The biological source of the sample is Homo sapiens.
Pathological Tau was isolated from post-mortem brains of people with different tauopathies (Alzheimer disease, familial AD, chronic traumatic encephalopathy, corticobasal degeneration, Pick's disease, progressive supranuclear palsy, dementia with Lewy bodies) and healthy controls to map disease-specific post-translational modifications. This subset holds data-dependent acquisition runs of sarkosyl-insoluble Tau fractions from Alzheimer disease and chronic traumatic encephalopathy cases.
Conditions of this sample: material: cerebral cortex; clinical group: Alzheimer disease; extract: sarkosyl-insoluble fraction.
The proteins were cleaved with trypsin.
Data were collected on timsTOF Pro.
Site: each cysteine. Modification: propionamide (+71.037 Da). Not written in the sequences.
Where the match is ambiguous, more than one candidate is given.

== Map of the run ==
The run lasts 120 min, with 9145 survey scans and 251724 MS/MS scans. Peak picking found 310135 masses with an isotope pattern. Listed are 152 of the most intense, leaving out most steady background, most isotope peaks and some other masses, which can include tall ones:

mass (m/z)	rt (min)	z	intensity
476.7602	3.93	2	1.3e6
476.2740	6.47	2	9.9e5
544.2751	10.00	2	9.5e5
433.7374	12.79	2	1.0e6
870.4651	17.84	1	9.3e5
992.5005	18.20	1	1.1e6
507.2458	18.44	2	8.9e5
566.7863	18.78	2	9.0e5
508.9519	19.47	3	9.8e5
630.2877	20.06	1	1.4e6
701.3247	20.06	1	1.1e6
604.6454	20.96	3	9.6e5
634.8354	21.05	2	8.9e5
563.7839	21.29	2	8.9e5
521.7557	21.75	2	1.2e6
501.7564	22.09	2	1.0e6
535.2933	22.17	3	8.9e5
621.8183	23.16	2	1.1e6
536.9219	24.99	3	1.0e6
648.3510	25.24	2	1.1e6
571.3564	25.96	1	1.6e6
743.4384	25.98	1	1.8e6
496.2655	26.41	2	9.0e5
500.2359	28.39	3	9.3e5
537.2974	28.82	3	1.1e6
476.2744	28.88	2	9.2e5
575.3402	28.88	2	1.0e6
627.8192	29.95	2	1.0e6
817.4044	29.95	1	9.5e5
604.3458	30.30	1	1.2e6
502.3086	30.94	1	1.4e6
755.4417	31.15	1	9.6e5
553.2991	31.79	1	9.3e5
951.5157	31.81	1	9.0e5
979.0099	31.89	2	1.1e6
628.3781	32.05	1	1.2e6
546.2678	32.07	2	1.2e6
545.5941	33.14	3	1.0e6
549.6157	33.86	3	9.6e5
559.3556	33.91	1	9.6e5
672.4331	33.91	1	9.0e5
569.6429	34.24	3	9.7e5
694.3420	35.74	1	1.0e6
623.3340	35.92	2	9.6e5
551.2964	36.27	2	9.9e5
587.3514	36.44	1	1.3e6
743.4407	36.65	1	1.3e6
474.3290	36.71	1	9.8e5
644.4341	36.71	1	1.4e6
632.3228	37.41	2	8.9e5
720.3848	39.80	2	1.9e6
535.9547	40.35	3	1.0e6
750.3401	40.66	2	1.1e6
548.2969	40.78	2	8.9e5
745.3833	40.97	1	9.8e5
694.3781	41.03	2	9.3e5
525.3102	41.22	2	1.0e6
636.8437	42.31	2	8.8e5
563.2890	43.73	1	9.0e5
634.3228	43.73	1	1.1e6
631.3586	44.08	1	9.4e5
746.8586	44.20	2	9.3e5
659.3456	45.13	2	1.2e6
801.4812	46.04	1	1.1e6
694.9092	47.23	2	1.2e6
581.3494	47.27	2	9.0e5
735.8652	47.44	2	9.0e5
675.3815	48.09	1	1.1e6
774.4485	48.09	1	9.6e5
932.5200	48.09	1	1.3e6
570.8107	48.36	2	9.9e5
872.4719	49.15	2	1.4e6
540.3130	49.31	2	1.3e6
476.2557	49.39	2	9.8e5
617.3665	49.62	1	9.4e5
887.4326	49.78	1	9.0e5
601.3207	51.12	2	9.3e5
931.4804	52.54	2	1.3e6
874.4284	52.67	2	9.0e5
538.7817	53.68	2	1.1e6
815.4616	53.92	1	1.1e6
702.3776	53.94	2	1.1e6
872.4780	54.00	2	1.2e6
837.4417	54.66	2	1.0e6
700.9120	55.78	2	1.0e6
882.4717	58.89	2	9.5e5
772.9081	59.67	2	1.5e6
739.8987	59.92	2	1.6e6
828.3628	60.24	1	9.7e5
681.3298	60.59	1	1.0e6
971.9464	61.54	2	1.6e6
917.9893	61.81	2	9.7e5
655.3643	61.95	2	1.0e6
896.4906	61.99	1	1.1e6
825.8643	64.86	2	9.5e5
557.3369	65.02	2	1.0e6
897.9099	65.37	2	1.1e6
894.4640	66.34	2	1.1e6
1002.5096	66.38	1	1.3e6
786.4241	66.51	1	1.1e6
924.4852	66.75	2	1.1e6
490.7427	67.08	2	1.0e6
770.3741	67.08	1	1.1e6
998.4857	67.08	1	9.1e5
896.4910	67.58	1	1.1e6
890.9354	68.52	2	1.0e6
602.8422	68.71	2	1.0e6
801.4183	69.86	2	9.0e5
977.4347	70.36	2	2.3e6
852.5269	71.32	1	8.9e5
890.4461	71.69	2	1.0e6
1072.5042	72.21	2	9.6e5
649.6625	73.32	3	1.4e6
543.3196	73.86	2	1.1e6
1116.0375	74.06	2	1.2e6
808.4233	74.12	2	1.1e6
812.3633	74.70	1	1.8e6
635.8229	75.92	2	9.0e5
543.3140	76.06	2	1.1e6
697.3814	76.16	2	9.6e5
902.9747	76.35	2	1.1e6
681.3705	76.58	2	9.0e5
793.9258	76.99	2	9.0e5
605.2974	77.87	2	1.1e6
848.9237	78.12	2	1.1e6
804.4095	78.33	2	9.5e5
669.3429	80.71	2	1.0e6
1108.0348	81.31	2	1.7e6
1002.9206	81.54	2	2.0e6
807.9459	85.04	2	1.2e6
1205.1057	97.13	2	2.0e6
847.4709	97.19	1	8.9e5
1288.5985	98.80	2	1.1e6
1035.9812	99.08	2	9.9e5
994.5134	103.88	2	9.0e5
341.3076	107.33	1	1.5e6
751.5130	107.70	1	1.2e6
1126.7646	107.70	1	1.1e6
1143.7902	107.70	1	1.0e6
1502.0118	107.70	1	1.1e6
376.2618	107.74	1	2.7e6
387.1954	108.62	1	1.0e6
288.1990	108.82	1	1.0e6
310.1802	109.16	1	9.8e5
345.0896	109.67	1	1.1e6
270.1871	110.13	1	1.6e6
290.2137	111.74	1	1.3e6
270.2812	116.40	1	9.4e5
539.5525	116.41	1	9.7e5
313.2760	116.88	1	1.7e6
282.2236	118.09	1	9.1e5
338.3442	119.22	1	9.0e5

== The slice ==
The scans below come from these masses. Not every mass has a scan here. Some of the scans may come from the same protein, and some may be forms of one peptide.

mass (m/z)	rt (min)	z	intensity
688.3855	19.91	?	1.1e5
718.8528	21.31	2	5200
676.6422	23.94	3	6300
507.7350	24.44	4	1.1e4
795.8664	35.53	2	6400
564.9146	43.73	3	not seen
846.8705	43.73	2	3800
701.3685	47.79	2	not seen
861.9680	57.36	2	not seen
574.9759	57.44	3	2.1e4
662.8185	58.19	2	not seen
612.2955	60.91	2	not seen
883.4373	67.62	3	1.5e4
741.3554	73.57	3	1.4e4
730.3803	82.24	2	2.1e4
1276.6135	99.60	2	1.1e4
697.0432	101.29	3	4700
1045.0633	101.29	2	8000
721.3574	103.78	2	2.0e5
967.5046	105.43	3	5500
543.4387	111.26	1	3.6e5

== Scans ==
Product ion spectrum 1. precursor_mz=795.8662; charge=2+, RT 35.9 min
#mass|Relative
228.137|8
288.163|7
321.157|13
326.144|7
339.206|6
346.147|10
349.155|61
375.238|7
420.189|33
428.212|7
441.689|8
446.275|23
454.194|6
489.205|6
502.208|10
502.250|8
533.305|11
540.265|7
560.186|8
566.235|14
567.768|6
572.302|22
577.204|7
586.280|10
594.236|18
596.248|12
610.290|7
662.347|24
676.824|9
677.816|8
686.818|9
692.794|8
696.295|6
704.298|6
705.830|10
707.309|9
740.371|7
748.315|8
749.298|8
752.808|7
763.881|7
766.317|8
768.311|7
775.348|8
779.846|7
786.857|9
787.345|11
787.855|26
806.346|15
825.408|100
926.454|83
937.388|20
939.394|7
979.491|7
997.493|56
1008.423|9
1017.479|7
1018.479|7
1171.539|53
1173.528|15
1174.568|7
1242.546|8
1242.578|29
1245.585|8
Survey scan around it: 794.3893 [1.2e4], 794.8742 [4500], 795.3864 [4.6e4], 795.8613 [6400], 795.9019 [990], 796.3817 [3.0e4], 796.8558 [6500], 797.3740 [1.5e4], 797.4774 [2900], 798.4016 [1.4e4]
Peaks accounted for:
| m/z | ion |
|---|---|
| 321.157 | a3+ |
| 349.155 | b3+ |
| 375.238 | y3+ |
| 420.189 | b4+ |
| 446.275 | y4+ |
| 533.305 | y5+ |
| 577.204 | b5-NH3+ |
| 586.280 | y10++ |
| 594.236 | b5+ |
| 662.347 | y6+ |
| 676.824 | y12-H2O++ |
| 705.830 | y13-NH3++ |
| 748.315 | b7-H2O+ |
| 749.298 | b7-NH3+ |
| 766.317 | b7+ |
| 786.857 | parent-H2O++ |
| 787.345 | parent-NH3++ |
| 825.408 | y7+ |
| 926.454 | y8+ |
| 979.491 | y9-H2O+ |
| 997.493 | y9+ |
| 1171.539 | y10+ |
| 1242.578 | y11+ |
Peptide call: YGQACATYESASLR (prob. 99%)

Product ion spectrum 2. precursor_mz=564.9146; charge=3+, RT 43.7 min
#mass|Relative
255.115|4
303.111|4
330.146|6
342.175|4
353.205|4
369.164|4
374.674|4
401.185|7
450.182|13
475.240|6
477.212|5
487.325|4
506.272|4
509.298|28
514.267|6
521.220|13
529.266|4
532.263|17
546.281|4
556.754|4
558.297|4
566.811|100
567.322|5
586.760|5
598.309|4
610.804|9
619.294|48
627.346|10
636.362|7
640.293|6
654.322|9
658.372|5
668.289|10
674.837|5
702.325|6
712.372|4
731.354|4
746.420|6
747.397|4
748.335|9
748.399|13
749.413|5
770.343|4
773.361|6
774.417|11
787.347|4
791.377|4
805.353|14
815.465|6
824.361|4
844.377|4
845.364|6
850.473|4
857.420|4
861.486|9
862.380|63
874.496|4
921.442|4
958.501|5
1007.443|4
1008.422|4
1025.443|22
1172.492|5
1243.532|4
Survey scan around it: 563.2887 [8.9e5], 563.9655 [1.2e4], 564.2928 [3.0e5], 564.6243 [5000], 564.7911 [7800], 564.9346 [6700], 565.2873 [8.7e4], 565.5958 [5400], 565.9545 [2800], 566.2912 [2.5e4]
Peaks accounted for:
| m/z | ion |
|---|---|
| 303.111 | b2+ |
| 374.674 | y6++ |
| 450.182 | b3+ |
| 475.240 | y3+ |
| 521.220 | b4+ |
| 532.263 | y4+ |
| 586.760 | y10++ |
| 619.294 | y5+ |
| 640.293 | a5+ |
| 668.289 | b5+ |
| 748.335 | y6+ |
| 787.347 | y7-H2O+ |
| 805.353 | y7+ |
| 844.377 | y8-H2O+ |
| 845.364 | y8-NH3+ |
| 862.380 | y8+ |
| 1007.443 | y9-H2O+ |
| 1008.422 | y9-NH3+ |
| 1025.443 | y9+ |
| 1172.492 | y10+ |
| 1243.532 | y11+ |
Peptide call: CQFAFYGGESGYHR (prob. 99%)

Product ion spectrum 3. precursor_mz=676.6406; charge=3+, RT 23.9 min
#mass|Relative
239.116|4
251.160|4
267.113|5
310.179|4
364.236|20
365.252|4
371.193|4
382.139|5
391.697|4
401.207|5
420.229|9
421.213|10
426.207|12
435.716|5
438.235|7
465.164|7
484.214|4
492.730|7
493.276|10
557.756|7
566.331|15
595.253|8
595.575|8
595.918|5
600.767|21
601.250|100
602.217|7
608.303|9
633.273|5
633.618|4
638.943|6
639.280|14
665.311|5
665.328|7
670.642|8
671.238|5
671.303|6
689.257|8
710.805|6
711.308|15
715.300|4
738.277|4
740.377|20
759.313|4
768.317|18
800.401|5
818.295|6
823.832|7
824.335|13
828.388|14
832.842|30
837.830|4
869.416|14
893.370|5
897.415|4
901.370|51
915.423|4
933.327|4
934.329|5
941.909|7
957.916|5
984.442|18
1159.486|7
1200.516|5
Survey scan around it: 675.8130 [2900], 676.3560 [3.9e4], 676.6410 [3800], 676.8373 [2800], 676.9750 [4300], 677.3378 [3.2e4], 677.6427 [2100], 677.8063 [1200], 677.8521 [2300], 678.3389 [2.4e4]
Peaks accounted for:
| m/z | ion |
|---|---|
| 310.179 | y2+ |
| 364.236 | b3+ |
| 382.139 | internal HED |
| 421.213 | y3-NH3+ |
| 426.207 | y6-H2O++ |
| 438.235 | y3+ |
| 465.164 | internal EDGY |
| 484.214 | y7-NH3++ |
| 492.730 | y7++ |
| 493.276 | b4+ |
| 566.331 | y4+ |
| 600.767 | y9++ |
| 601.250 | y14+++ |
| 608.303 | b5+ |
| 638.943 | y15+++ |
| 639.280 | y15+++ iso1 |
| 665.328 | b6+ |
| 670.642 | parent-H2O+++ |
| 710.805 | y11++ |
| 740.377 | y5+ |
| 759.313 | y12-H2O++ |
| 768.317 | y12++ |
| 823.832 | y13-H2O++ |
| 824.335 | y13-NH3++ |
| 828.388 | b7+ |
| 832.842 | y13++ |
| 869.416 | y6+ |
| 897.415 | b8-H2O+ |
| 901.370 | y14++ |
| 915.423 | b8+ |
| 957.916 | y15++ |
| 984.442 | y7+ |
| 1159.486 | b10+ |
| 1200.516 | y9+ |
Peptide call: IIHEDGYSEDECKQYK (prob. 99%)

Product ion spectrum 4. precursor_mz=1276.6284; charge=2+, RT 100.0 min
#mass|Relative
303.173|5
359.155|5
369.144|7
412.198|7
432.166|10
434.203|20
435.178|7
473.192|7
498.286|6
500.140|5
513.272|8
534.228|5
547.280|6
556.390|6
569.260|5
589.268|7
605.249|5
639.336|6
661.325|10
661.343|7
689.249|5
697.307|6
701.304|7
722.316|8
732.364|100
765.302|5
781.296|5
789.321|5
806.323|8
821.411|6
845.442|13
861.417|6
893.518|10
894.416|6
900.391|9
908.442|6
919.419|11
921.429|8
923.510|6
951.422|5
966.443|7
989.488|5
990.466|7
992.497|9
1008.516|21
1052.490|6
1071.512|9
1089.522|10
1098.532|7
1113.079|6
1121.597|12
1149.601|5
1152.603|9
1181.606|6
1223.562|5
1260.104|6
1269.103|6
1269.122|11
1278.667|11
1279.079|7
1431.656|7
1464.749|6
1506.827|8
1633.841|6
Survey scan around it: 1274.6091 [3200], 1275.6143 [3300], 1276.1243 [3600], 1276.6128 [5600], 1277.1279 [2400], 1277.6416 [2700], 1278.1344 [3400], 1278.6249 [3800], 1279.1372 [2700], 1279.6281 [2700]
Peaks accounted for:
| m/z | ion |
|---|---|
| 432.166 | b5+ |
| 434.203 | y4+ |
| 547.280 | y5+ |
| 661.325 | y6+ |
| 689.249 | b7-H2O+ |
| 732.364 | y7+ |
| 806.323 | b8+ |
| 845.442 | y8+ |
| 919.419 | b9+ |
| 923.510 | y17++ |
| 990.466 | b10+ |
| 1008.516 | y9+ |
| 1071.512 | b11-H2O+ |
| 1089.522 | b11+ |
| 1121.597 | y10+ |
| 1181.606 | y22-H2O++ |
| 1431.656 | b14+ |
| 1633.841 | y15+ |
Peptide call: DGSTATCVLAVDNILYIANLGDSR (prob. 99%)

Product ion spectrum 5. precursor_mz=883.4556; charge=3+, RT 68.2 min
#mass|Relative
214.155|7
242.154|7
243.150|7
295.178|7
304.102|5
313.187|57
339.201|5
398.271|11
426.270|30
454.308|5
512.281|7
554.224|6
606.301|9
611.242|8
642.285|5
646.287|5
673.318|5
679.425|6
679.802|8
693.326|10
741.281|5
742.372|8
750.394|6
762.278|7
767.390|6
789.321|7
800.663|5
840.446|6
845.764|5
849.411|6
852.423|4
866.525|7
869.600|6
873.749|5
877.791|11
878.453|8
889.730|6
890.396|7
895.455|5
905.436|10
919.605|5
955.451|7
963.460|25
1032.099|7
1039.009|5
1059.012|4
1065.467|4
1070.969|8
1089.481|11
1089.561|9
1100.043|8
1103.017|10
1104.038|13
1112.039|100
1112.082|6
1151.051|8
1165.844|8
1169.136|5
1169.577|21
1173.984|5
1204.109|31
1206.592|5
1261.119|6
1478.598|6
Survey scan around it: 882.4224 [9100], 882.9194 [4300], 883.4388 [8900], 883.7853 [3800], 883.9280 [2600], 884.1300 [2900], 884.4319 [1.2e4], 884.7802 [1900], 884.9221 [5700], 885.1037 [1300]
Peaks accounted for:
| m/z | ion |
|---|---|
| 214.155 | a2+ |
| 242.154 | b2+ |
| 295.178 | b3-H2O+ |
| 313.187 | b3+ |
| 426.270 | b4+ |
| 693.326 | internal PVTEEH |
| 845.764 | y23+++ |
| 877.791 | parent-NH3+++ |
| 963.460 | y17++ |
| 1103.017 | y20-H2O++ |
| 1112.039 | y20++ |
| 1204.109 | y22++ |
Peptide call: IQALPTVPVTEEHVGSGLECPVCK (prob. 60%)

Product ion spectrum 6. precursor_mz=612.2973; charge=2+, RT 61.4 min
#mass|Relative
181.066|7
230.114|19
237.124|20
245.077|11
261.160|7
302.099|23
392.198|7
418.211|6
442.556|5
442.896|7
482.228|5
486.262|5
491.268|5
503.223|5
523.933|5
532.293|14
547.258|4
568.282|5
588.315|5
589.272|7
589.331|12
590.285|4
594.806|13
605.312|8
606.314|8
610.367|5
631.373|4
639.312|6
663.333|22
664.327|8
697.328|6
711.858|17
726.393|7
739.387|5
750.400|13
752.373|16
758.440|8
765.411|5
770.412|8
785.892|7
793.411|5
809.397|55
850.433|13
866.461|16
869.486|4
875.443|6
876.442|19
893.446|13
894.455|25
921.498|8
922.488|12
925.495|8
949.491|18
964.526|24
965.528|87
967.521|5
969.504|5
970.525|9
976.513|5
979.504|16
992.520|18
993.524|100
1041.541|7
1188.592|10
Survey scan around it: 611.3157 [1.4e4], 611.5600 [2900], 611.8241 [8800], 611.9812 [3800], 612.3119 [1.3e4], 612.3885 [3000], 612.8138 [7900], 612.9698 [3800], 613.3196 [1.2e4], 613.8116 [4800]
Peaks accounted for:
| m/z | ion |
|---|---|
| 245.077 | b2+ |
| 261.160 | y3+ |
| 302.099 | b3+ |
| 392.198 | y4+ |
| 491.268 | y5+ |
| 605.312 | y6+ |
| 752.373 | y7+ |
| 809.397 | y8+ |
| 922.488 | y9+ |
| 979.504 | y10+ |
Peptide call: DEGLGFNVMGGK (prob. 99%)

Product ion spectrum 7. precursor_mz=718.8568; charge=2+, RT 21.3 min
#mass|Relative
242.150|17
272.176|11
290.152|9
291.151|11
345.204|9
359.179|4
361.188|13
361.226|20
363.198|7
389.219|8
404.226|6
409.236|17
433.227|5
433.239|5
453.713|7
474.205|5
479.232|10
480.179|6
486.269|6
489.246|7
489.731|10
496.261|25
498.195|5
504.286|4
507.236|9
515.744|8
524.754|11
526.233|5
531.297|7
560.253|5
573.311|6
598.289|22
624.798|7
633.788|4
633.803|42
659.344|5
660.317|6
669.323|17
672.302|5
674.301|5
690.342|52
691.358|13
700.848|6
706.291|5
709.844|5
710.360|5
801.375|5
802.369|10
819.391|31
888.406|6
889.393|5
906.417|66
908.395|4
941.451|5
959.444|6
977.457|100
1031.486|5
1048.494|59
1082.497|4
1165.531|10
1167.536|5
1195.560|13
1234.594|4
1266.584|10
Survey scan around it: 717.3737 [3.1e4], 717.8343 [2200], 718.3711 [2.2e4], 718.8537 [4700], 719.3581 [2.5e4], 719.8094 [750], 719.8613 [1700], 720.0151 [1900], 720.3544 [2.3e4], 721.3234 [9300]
Peaks accounted for:
| m/z | ion |
|---|---|
| 242.150 | b3+ |
| 272.176 | y2+ |
| 290.152 | internal AAF |
| 361.188 | internal AAFA |
| 361.226 | a4+ |
| 389.219 | b4+ |
| 409.236 | y3+ |
| 453.713 | y8++ |
| 479.232 | y4-NH3+ |
| 496.261 | y4+ |
| 515.744 | y10-H2O++ |
| 524.754 | y10++ |
| 531.297 | b6+ |
| 598.289 | y11++ |
| 624.798 | y12-H2O++ |
| 633.803 | y12++ |
| 660.317 | y13-H2O++ |
| 669.323 | y13++ |
| 690.342 | y6+ |
| 709.844 | parent-H2O++ |
| 801.375 | y7-H2O+ |
| 802.369 | y7-NH3+ |
| 819.391 | y7+ |
| 888.406 | y8-H2O+ |
| 889.393 | y8-NH3+ |
| 906.417 | y8+ |
| 941.451 | b10+ |
| 959.444 | y9-H2O+ |
| 977.457 | y9+ |
| 1048.494 | y10+ |
| 1165.531 | b12+ |
| 1195.560 | y11+ |
| 1266.584 | y12+ |
Peptide call: VAAFAASEGHSHPR (prob. 99%)

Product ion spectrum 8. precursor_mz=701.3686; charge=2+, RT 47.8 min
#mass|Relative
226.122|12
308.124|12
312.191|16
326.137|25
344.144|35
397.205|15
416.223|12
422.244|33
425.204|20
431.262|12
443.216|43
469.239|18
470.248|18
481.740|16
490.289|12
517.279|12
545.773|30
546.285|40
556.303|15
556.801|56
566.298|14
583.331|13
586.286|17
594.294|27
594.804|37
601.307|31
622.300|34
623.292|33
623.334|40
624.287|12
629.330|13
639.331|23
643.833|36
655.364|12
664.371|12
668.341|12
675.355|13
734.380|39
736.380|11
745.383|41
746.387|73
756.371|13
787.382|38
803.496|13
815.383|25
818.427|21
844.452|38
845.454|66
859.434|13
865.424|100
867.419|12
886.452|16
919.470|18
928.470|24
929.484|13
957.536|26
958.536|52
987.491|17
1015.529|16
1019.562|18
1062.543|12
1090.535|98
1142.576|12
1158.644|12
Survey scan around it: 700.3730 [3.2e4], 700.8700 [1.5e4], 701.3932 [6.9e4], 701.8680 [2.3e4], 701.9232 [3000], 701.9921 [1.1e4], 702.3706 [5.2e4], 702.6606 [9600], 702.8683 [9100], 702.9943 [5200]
Peaks accounted for:
| m/z | ion |
|---|---|
| 226.122 | b3-NH3+ |
| 312.191 | y3+ |
| 469.239 | b5+ |
| 481.740 | b10++ |
| 545.773 | b11++ |
| 566.298 | b6+ |
| 594.294 | b12++ |
| 622.300 | internal PPAMPQ |
| 643.833 | b13++ |
| 668.341 | y6+ |
| 734.380 | b8+ |
| 865.424 | b9+ |
| 1062.543 | y10+ |
| 1090.535 | b11+ |
| 1142.576 | y11-NH3+ |
Peptide call: GGKPEPPAMPQPVP (prob. 99%)

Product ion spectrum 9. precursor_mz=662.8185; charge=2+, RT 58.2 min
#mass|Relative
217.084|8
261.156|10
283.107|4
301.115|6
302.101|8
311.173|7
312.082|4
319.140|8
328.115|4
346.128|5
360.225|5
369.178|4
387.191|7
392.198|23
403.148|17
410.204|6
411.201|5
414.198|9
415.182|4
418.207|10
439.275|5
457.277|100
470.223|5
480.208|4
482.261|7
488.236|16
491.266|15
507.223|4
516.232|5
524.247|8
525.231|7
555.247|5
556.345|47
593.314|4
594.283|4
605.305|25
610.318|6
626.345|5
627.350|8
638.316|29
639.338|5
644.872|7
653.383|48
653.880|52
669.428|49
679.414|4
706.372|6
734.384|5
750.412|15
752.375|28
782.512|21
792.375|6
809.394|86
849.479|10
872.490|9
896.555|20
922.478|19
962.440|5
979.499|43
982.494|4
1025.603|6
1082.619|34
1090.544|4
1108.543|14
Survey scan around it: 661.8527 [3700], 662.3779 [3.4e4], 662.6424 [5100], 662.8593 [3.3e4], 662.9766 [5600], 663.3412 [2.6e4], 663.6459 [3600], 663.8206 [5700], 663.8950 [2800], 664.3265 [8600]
Against scan 6, this peptide measures about 101.04 Da heavier. The peaks in common include scan 6's y3+, y4+, y5+, y6+, y7+, y8+, y9+ and y10+. Moved by the same mass: that scan's b2+ to 346.128 (b3+ here), b3+ to 403.148 (b4+ here).
Peaks accounted for:
| m/z | ion |
|---|---|
| 217.084 | b2+ |
| 261.156 | y3+ |
| 302.101 | internal DEG |
| 319.140 | internal GFN |
| 328.115 | b3-H2O+ |
| 346.128 | b3+ |
| 392.198 | y4+ |
| 403.148 | b4+ |
| 415.182 | internal DEGL |
| 418.207 | internal GFNV |
| 488.236 | a5+ |
| 491.266 | y5+ |
| 516.232 | b5+ |
| 555.247 | b6-H2O+ |
| 605.305 | y6+ |
| 752.375 | y7+ |
| 792.375 | y8-NH3+ |
| 809.394 | y8+ |
| 922.478 | y9+ |
| 979.499 | y10+ |
| 1090.544 | y11-H2O+ |
| 1108.543 | y11+ |
Peptide call: TDEGLGFNVMGGK (prob. 99%)

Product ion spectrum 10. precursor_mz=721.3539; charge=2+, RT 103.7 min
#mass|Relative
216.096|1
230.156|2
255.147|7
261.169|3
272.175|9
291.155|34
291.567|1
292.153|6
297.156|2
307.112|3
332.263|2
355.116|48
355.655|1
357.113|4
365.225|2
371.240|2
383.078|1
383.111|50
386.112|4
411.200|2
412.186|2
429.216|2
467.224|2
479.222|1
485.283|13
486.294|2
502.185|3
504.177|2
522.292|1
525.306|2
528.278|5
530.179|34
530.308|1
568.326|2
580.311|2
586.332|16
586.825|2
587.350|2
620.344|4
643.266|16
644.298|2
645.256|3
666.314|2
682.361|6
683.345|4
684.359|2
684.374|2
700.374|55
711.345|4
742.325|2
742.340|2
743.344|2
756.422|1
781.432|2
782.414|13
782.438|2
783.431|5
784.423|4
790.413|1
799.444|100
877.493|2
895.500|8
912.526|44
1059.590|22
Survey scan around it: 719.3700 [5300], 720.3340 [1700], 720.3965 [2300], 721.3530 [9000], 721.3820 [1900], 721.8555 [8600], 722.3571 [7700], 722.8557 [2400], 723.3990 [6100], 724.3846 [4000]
Peaks accounted for: no assignments
Peptide call: unidentified

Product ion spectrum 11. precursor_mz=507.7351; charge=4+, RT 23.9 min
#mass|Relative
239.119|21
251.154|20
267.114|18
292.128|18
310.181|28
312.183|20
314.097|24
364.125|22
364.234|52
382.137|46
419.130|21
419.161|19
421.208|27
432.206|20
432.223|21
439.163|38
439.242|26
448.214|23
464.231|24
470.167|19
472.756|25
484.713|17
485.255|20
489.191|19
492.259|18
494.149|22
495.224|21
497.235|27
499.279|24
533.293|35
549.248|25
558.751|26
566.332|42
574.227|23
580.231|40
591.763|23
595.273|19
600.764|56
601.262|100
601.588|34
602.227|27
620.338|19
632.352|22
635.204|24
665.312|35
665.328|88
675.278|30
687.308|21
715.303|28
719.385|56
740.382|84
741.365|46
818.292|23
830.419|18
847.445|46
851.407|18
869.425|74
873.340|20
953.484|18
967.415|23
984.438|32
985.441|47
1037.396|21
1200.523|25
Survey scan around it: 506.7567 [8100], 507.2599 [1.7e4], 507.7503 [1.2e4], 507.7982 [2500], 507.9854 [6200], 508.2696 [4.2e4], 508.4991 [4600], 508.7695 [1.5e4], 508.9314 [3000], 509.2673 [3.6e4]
The same neutral mass as scan 3, in a different charge state and at about the same time. Shared peaks include that scan's b6+, y2+, y4+, y5+, y6+, y7+, y9+ and y9++.
Peaks accounted for:
| m/z | ion |
|---|---|
| 310.181 | y2+ |
| 364.125 | internal HED-H2O |
| 364.234 | b3+ |
| 382.137 | internal HED |
| 421.208 | y3-NH3+ |
| 495.224 | internal IHED |
| 566.332 | y4+ |
| 591.763 | y9-H2O++ |
| 600.764 | y9++ |
| 665.328 | b6+ |
| 740.382 | y5+ |
| 851.407 | y6-H2O+ |
| 869.425 | y6+ |
| 967.415 | y7-NH3+ |
| 984.438 | y7+ |
| 1200.523 | y9+ |
Peptide call: IIHEDGYSEDECKQYK (prob. 99%)

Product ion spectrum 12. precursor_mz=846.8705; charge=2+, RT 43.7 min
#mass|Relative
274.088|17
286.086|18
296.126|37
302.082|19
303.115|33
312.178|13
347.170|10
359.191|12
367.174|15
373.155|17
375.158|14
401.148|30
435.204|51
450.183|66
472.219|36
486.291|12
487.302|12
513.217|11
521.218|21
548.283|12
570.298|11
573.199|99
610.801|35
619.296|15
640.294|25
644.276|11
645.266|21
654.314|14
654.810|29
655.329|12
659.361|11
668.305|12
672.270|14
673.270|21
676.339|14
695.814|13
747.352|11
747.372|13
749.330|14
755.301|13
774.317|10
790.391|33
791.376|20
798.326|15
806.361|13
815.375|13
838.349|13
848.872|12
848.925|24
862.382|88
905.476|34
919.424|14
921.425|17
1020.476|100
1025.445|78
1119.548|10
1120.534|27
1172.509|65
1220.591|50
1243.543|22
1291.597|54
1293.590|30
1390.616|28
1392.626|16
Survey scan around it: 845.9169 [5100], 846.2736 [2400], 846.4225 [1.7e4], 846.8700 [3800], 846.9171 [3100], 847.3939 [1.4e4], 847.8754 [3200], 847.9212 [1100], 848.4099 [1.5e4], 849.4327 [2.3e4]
The same neutral mass as scan 2, at another charge and at about the same time. The peaks in common include that scan's b2+, b3+, b4+, y5+, y8+, y9+, y10+ and y11+.
Peaks accounted for:
| m/z | ion |
|---|---|
| 286.086 | b2-NH3+ |
| 303.115 | b2+ |
| 312.178 | y2+ |
| 347.170 | internal QFA |
| 450.183 | b3+ |
| 521.218 | b4+ |
| 619.296 | y5+ |
| 695.814 | y12++ |
| 838.349 | parent-NH3++ |
| 862.382 | y8+ |
| 1025.445 | y9+ |
| 1172.509 | y10+ |
| 1243.543 | y11+ |
| 1390.616 | y12+ |
Peptide call: CQFAFYGGESGYHR (prob. 99%)

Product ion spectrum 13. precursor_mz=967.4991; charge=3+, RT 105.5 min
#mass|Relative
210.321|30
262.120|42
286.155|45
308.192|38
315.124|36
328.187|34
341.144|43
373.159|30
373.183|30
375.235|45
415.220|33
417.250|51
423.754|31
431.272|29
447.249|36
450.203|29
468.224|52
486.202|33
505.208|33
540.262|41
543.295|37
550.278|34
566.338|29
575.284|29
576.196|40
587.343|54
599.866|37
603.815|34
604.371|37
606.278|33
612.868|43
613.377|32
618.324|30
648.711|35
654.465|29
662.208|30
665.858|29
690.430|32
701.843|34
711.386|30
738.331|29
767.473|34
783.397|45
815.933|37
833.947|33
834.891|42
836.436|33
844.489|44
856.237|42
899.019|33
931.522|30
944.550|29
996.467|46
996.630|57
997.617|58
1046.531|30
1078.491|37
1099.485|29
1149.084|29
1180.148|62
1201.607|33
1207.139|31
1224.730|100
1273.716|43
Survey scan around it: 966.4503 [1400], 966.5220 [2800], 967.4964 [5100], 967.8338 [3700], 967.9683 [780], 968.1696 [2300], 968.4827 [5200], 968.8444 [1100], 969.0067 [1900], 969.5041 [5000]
Peaks accounted for:
| m/z | ion |
|---|---|
| 375.235 | y3+ |
| 612.868 | y11++ |
| 844.489 | y7+ |
| 1224.730 | y11+ |
Peptide call: DDPNPVFNEAMIFSVPAIVLQDLSLR (prob. 60%)

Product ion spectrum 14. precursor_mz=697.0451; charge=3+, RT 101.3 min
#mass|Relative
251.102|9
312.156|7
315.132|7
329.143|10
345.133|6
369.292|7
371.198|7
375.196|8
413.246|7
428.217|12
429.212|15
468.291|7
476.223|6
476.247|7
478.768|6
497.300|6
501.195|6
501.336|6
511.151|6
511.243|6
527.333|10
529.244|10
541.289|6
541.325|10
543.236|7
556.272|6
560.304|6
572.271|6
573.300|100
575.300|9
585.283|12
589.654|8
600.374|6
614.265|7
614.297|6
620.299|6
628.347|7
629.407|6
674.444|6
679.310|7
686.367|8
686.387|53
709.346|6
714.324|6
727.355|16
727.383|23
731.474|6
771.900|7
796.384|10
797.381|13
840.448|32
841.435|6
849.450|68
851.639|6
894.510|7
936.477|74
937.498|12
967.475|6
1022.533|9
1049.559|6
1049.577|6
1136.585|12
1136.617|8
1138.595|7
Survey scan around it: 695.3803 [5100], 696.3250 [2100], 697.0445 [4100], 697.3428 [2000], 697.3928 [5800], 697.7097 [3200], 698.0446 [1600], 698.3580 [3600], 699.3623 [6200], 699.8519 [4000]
Peaks accounted for:
| m/z | ion |
|---|---|
| 251.102 | internal SY |
| 329.143 | b4+ |
| 375.196 | y3+ |
| 428.217 | b5+ |
| 476.247 | y4+ |
| 556.272 | y5-NH3+ |
| 573.300 | y5+ |
| 686.387 | y6+ |
| 709.346 | b8-H2O+ |
| 727.355 | b8+ |
| 840.448 | b9+ |
| 849.450 | y7+ |
| 936.477 | y8+ |
| 1022.533 | b11-H2O+ |
| 1049.559 | y9+ |
| 1136.585 | y10+ |
Peptide call: AADAVGEILLSLSYLPTAER (prob. 99%)

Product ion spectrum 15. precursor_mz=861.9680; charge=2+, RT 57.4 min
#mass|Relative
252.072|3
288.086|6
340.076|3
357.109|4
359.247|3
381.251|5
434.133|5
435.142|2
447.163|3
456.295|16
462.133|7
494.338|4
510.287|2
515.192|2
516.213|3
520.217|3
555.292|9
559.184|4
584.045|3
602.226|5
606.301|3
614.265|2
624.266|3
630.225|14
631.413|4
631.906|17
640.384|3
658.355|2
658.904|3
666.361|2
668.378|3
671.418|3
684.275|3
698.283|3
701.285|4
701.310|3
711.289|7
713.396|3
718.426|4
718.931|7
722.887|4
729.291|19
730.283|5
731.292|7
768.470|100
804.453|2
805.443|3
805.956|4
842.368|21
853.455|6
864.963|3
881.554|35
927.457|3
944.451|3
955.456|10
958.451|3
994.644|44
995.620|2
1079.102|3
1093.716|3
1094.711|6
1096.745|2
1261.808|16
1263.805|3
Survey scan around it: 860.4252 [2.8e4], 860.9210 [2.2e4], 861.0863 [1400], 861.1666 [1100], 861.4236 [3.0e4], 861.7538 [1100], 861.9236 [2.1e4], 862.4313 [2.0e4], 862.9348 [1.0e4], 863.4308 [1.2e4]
Peaks accounted for:
| m/z | ion |
|---|---|
| 288.086 | b3+ |
| 359.247 | y3+ |
| 381.251 | internal PAVL |
| 434.133 | a4+ |
| 456.295 | y4+ |
| 462.133 | b4+ |
| 494.338 | internal PAVLI |
| 559.184 | b5+ |
| 602.226 | a6+ |
| 630.225 | b6+ |
| 631.413 | y12++ |
| 671.418 | y6+ |
| 711.289 | b7-H2O+ |
| 718.426 | y13++ |
| 729.291 | b7+ |
| 768.470 | y7+ |
| 804.453 | y15++ |
| 842.368 | b8+ |
| 853.455 | parent-NH3++ |
| 881.554 | y8+ |
| 955.456 | b9+ |
| 994.644 | y9+ |
| 1093.716 | y10+ |
| 1261.808 | y12+ |
Peptide call: DGDCPAVLIPSKPLAR (prob. 99%)

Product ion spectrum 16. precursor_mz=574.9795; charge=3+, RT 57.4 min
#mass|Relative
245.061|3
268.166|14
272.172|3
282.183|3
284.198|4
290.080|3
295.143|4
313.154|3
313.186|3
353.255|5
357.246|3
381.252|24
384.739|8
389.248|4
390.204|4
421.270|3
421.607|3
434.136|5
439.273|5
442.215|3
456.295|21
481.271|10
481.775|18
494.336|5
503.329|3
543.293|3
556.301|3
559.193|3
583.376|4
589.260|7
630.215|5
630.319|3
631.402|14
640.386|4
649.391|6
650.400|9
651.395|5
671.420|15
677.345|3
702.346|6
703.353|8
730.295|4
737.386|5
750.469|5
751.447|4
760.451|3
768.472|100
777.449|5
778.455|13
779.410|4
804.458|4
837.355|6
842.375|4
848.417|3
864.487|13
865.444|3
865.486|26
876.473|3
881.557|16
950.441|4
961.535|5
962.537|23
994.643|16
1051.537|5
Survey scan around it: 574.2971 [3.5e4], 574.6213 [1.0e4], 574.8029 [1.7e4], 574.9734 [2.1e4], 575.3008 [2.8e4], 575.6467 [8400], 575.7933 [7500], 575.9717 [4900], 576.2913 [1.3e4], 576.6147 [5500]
Same neutral mass as scan 15, at another charge and at about the same time. Shared peaks include that scan's b8+, y4+, y6+, y7+, y8+, y9+, y12++ and y15++.
Peaks accounted for:
| m/z | ion |
|---|---|
| 268.166 | internal PAV |
| 282.183 | internal PLA |
| 284.198 | internal AVL |
| 290.080 | internal DC |
| 313.186 | internal PSK |
| 381.252 | internal PAVL |
| 384.739 | y7++ |
| 439.273 | y4-NH3+ |
| 442.215 | internal CPAV |
| 456.295 | y4+ |
| 494.336 | internal PAVLI |
| 630.215 | b6+ |
| 631.402 | y12++ |
| 671.420 | y6+ |
| 750.469 | y7-H2O+ |
| 751.447 | y7-NH3+ |
| 768.472 | y7+ |
| 804.458 | y15++ |
| 842.375 | b8+ |
| 881.557 | y8+ |
| 994.643 | y9+ |
Peptide call: DGDCPAVLIPSKPLAR (prob. 99%)

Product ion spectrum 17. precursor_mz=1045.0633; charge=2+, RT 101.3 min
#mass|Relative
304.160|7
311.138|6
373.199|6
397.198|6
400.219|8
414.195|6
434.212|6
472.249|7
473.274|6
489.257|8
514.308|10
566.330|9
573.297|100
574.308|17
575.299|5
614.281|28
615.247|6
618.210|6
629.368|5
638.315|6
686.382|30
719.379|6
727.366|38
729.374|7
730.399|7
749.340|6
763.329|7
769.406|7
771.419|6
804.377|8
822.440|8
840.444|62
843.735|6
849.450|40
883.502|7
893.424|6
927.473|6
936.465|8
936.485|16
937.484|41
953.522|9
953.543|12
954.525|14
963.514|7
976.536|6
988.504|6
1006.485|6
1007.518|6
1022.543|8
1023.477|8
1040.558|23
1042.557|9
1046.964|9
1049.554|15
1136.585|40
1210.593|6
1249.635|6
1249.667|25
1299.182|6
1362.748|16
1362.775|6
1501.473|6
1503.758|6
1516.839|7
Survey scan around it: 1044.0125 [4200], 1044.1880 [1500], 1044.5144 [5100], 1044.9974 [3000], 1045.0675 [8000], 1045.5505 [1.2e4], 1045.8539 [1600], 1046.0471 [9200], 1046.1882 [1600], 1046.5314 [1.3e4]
The same neutral mass as scan 14, at another charge and at about the same time. Recurring here: scan 14's b8+, b9+, y5+, y6+, y7+, y8+, y9+ and y10+.
Peaks accounted for:
| m/z | ion |
|---|---|
| 304.160 | y2+ |
| 311.138 | b4-H2O+ |
| 573.297 | y5+ |
| 614.281 | b7+ |
| 686.382 | y6+ |
| 727.366 | b8+ |
| 822.440 | b9-H2O+ |
| 840.444 | b9+ |
| 849.450 | y7+ |
| 936.485 | y8+ |
| 953.522 | b10+ |
| 1022.543 | b11-H2O+ |
| 1040.558 | b11+ |
| 1049.554 | y9+ |
| 1136.585 | y10+ |
| 1249.667 | y11+ |
| 1362.775 | y12+ |
| 1516.839 | b15+ |
Peptide call: AADAVGEILLSLSYLPTAER (prob. 99%)

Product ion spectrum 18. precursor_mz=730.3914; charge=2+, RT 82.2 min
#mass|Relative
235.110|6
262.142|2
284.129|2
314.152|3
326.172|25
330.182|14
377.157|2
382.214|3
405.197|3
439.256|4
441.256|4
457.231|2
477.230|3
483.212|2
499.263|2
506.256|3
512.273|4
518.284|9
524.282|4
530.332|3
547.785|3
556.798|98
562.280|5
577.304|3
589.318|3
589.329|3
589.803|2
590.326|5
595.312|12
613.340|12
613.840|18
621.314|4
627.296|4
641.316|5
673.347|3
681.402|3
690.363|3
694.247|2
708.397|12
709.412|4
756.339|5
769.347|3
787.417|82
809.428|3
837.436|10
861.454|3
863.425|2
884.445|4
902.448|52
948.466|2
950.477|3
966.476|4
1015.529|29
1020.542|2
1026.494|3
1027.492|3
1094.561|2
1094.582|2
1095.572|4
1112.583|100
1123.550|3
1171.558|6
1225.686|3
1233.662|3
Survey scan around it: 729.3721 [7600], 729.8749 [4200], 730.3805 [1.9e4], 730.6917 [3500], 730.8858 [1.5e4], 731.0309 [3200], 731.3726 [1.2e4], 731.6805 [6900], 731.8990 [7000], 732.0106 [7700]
Peaks accounted for:
| m/z | ion |
|---|---|
| 235.110 | b2+ |
| 326.172 | internal PLD |
| 330.182 | b3-H2O+ |
| 405.197 | y3+ |
| 439.256 | internal IPLD |
| 499.263 | y9-H2O++ |
| 512.273 | internal PTALE |
| 518.284 | y4+ |
| 547.785 | y10-H2O++ |
| 556.798 | y10++ |
| 589.318 | y5+ |
| 595.312 | internal PLDPTA |
| 613.340 | y11++ |
| 613.840 | y11++ iso1 |
| 641.316 | internal PTALEE |
| 673.347 | b6+ |
| 690.363 | y6+ |
| 787.417 | y7+ |
| 884.445 | y8-H2O+ |
| 902.448 | y8+ |
| 1015.529 | y9+ |
| 1094.582 | y10-H2O+ |
| 1095.572 | y10-NH3+ |
| 1112.583 | y10+ |
| 1225.686 | y11+ |
Peptide call: FSIPLDPTALEEK (prob. 99%)

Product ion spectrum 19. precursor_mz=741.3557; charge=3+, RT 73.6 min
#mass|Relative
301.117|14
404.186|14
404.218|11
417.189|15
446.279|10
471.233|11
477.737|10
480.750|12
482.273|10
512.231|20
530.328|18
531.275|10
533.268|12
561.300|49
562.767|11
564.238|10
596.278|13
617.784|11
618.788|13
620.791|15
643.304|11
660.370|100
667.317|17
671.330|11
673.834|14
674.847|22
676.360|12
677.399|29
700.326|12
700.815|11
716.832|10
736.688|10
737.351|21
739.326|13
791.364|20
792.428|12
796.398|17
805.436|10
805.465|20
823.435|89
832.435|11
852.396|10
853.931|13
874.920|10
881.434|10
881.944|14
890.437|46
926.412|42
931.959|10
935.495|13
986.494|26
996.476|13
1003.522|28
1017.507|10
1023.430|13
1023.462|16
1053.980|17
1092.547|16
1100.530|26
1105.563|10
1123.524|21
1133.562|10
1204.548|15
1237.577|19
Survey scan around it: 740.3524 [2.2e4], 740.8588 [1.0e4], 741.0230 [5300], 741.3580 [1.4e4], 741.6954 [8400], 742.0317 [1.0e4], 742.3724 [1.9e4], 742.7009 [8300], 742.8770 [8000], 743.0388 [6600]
Peaks accounted for:
| m/z | ion |
|---|---|
| 446.279 | y4+ |
| 512.231 | b10++ |
| 561.300 | y5+ |
| 618.788 | b12++ |
| 660.370 | y6+ |
| 667.317 | b6+ |
| 700.326 | b13++ |
| 823.435 | y7+ |
| 926.412 | b9+ |
| 986.494 | y8+ |
| 1023.462 | b10+ |
| 1100.530 | y9+ |
Peptide call: DGLMIHSGDPVNYYVDTAVR (prob. 90%)

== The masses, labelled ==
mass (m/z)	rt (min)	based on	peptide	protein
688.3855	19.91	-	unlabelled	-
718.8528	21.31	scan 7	VAAFAASEGHSHPR	LIN7A (or a close relative)
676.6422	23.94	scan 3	IIHEDGYSEDECKQYK	GNAI3
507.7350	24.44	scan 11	IIHEDGYSEDECKQYK	GNAI3
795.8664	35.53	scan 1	YGQACATYESASLR	CRAT
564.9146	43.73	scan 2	CQFAFYGGESGYHR	SLC44A2
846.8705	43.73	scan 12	CQFAFYGGESGYHR	SLC44A2
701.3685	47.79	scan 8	GGKPEPPAMPQPVP	RPS3
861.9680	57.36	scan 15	DGDCPAVLIPSKPLAR	SLC44A2
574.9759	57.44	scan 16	DGDCPAVLIPSKPLAR	SLC44A2
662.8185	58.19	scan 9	TDEGLGFNVMGGK	LIN7A
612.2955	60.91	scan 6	DEGLGFNVMGGK	LIN7A
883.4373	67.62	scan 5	IQALPTVPVTEEHVGSGLECPVCK (uncertain)	RNF126, if the peptide is right
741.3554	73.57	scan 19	DGLMIHSGDPVNYYVDTAVR	RPS3
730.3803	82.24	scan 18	FSIPLDPTALEEK	SYT12
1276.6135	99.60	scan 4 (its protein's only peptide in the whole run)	DGSTATCVLAVDNILYIANLGDSR	ILKAP (rests on one peptide)
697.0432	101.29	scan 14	AADAVGEILLSLSYLPTAER	SYT12
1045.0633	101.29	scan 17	AADAVGEILLSLSYLPTAER	SYT12
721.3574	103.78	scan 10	unlabelled	-
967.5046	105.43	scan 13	DDPNPVFNEAMIFSVPAIVLQDLSLR (uncertain)	SYT12, if the peptide is right
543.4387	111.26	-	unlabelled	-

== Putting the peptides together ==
- Scans 2, 12, 15 and 16: 2 peptides of Choline transporter-like protein 2 (SLC44A2, Q8IWA5). These scans cover residues 155-170 and 427-440 of its 706 residues.
- Scans 6, 7 and 9: 3 peptides of Protein lin-7 homolog A (LIN7A, O14910). These scans cover residues 94-107 and 114-126 of its 233 residues. 1 of the peptides could also come from a close relative.
- Scans 8 and 19: 2 peptides of Small ribosomal subunit protein uS3 (RPS3, P23396). These scans cover residues 154-173 and 228-241 of its 243 residues.
- Scans 14, 17 and 18: 2 peptides of Synaptotagmin-12 (SYT12, Q8IV01). These scans cover residues 221-233 and 280-299 of its 421 residues. Scan 13 may belong here too.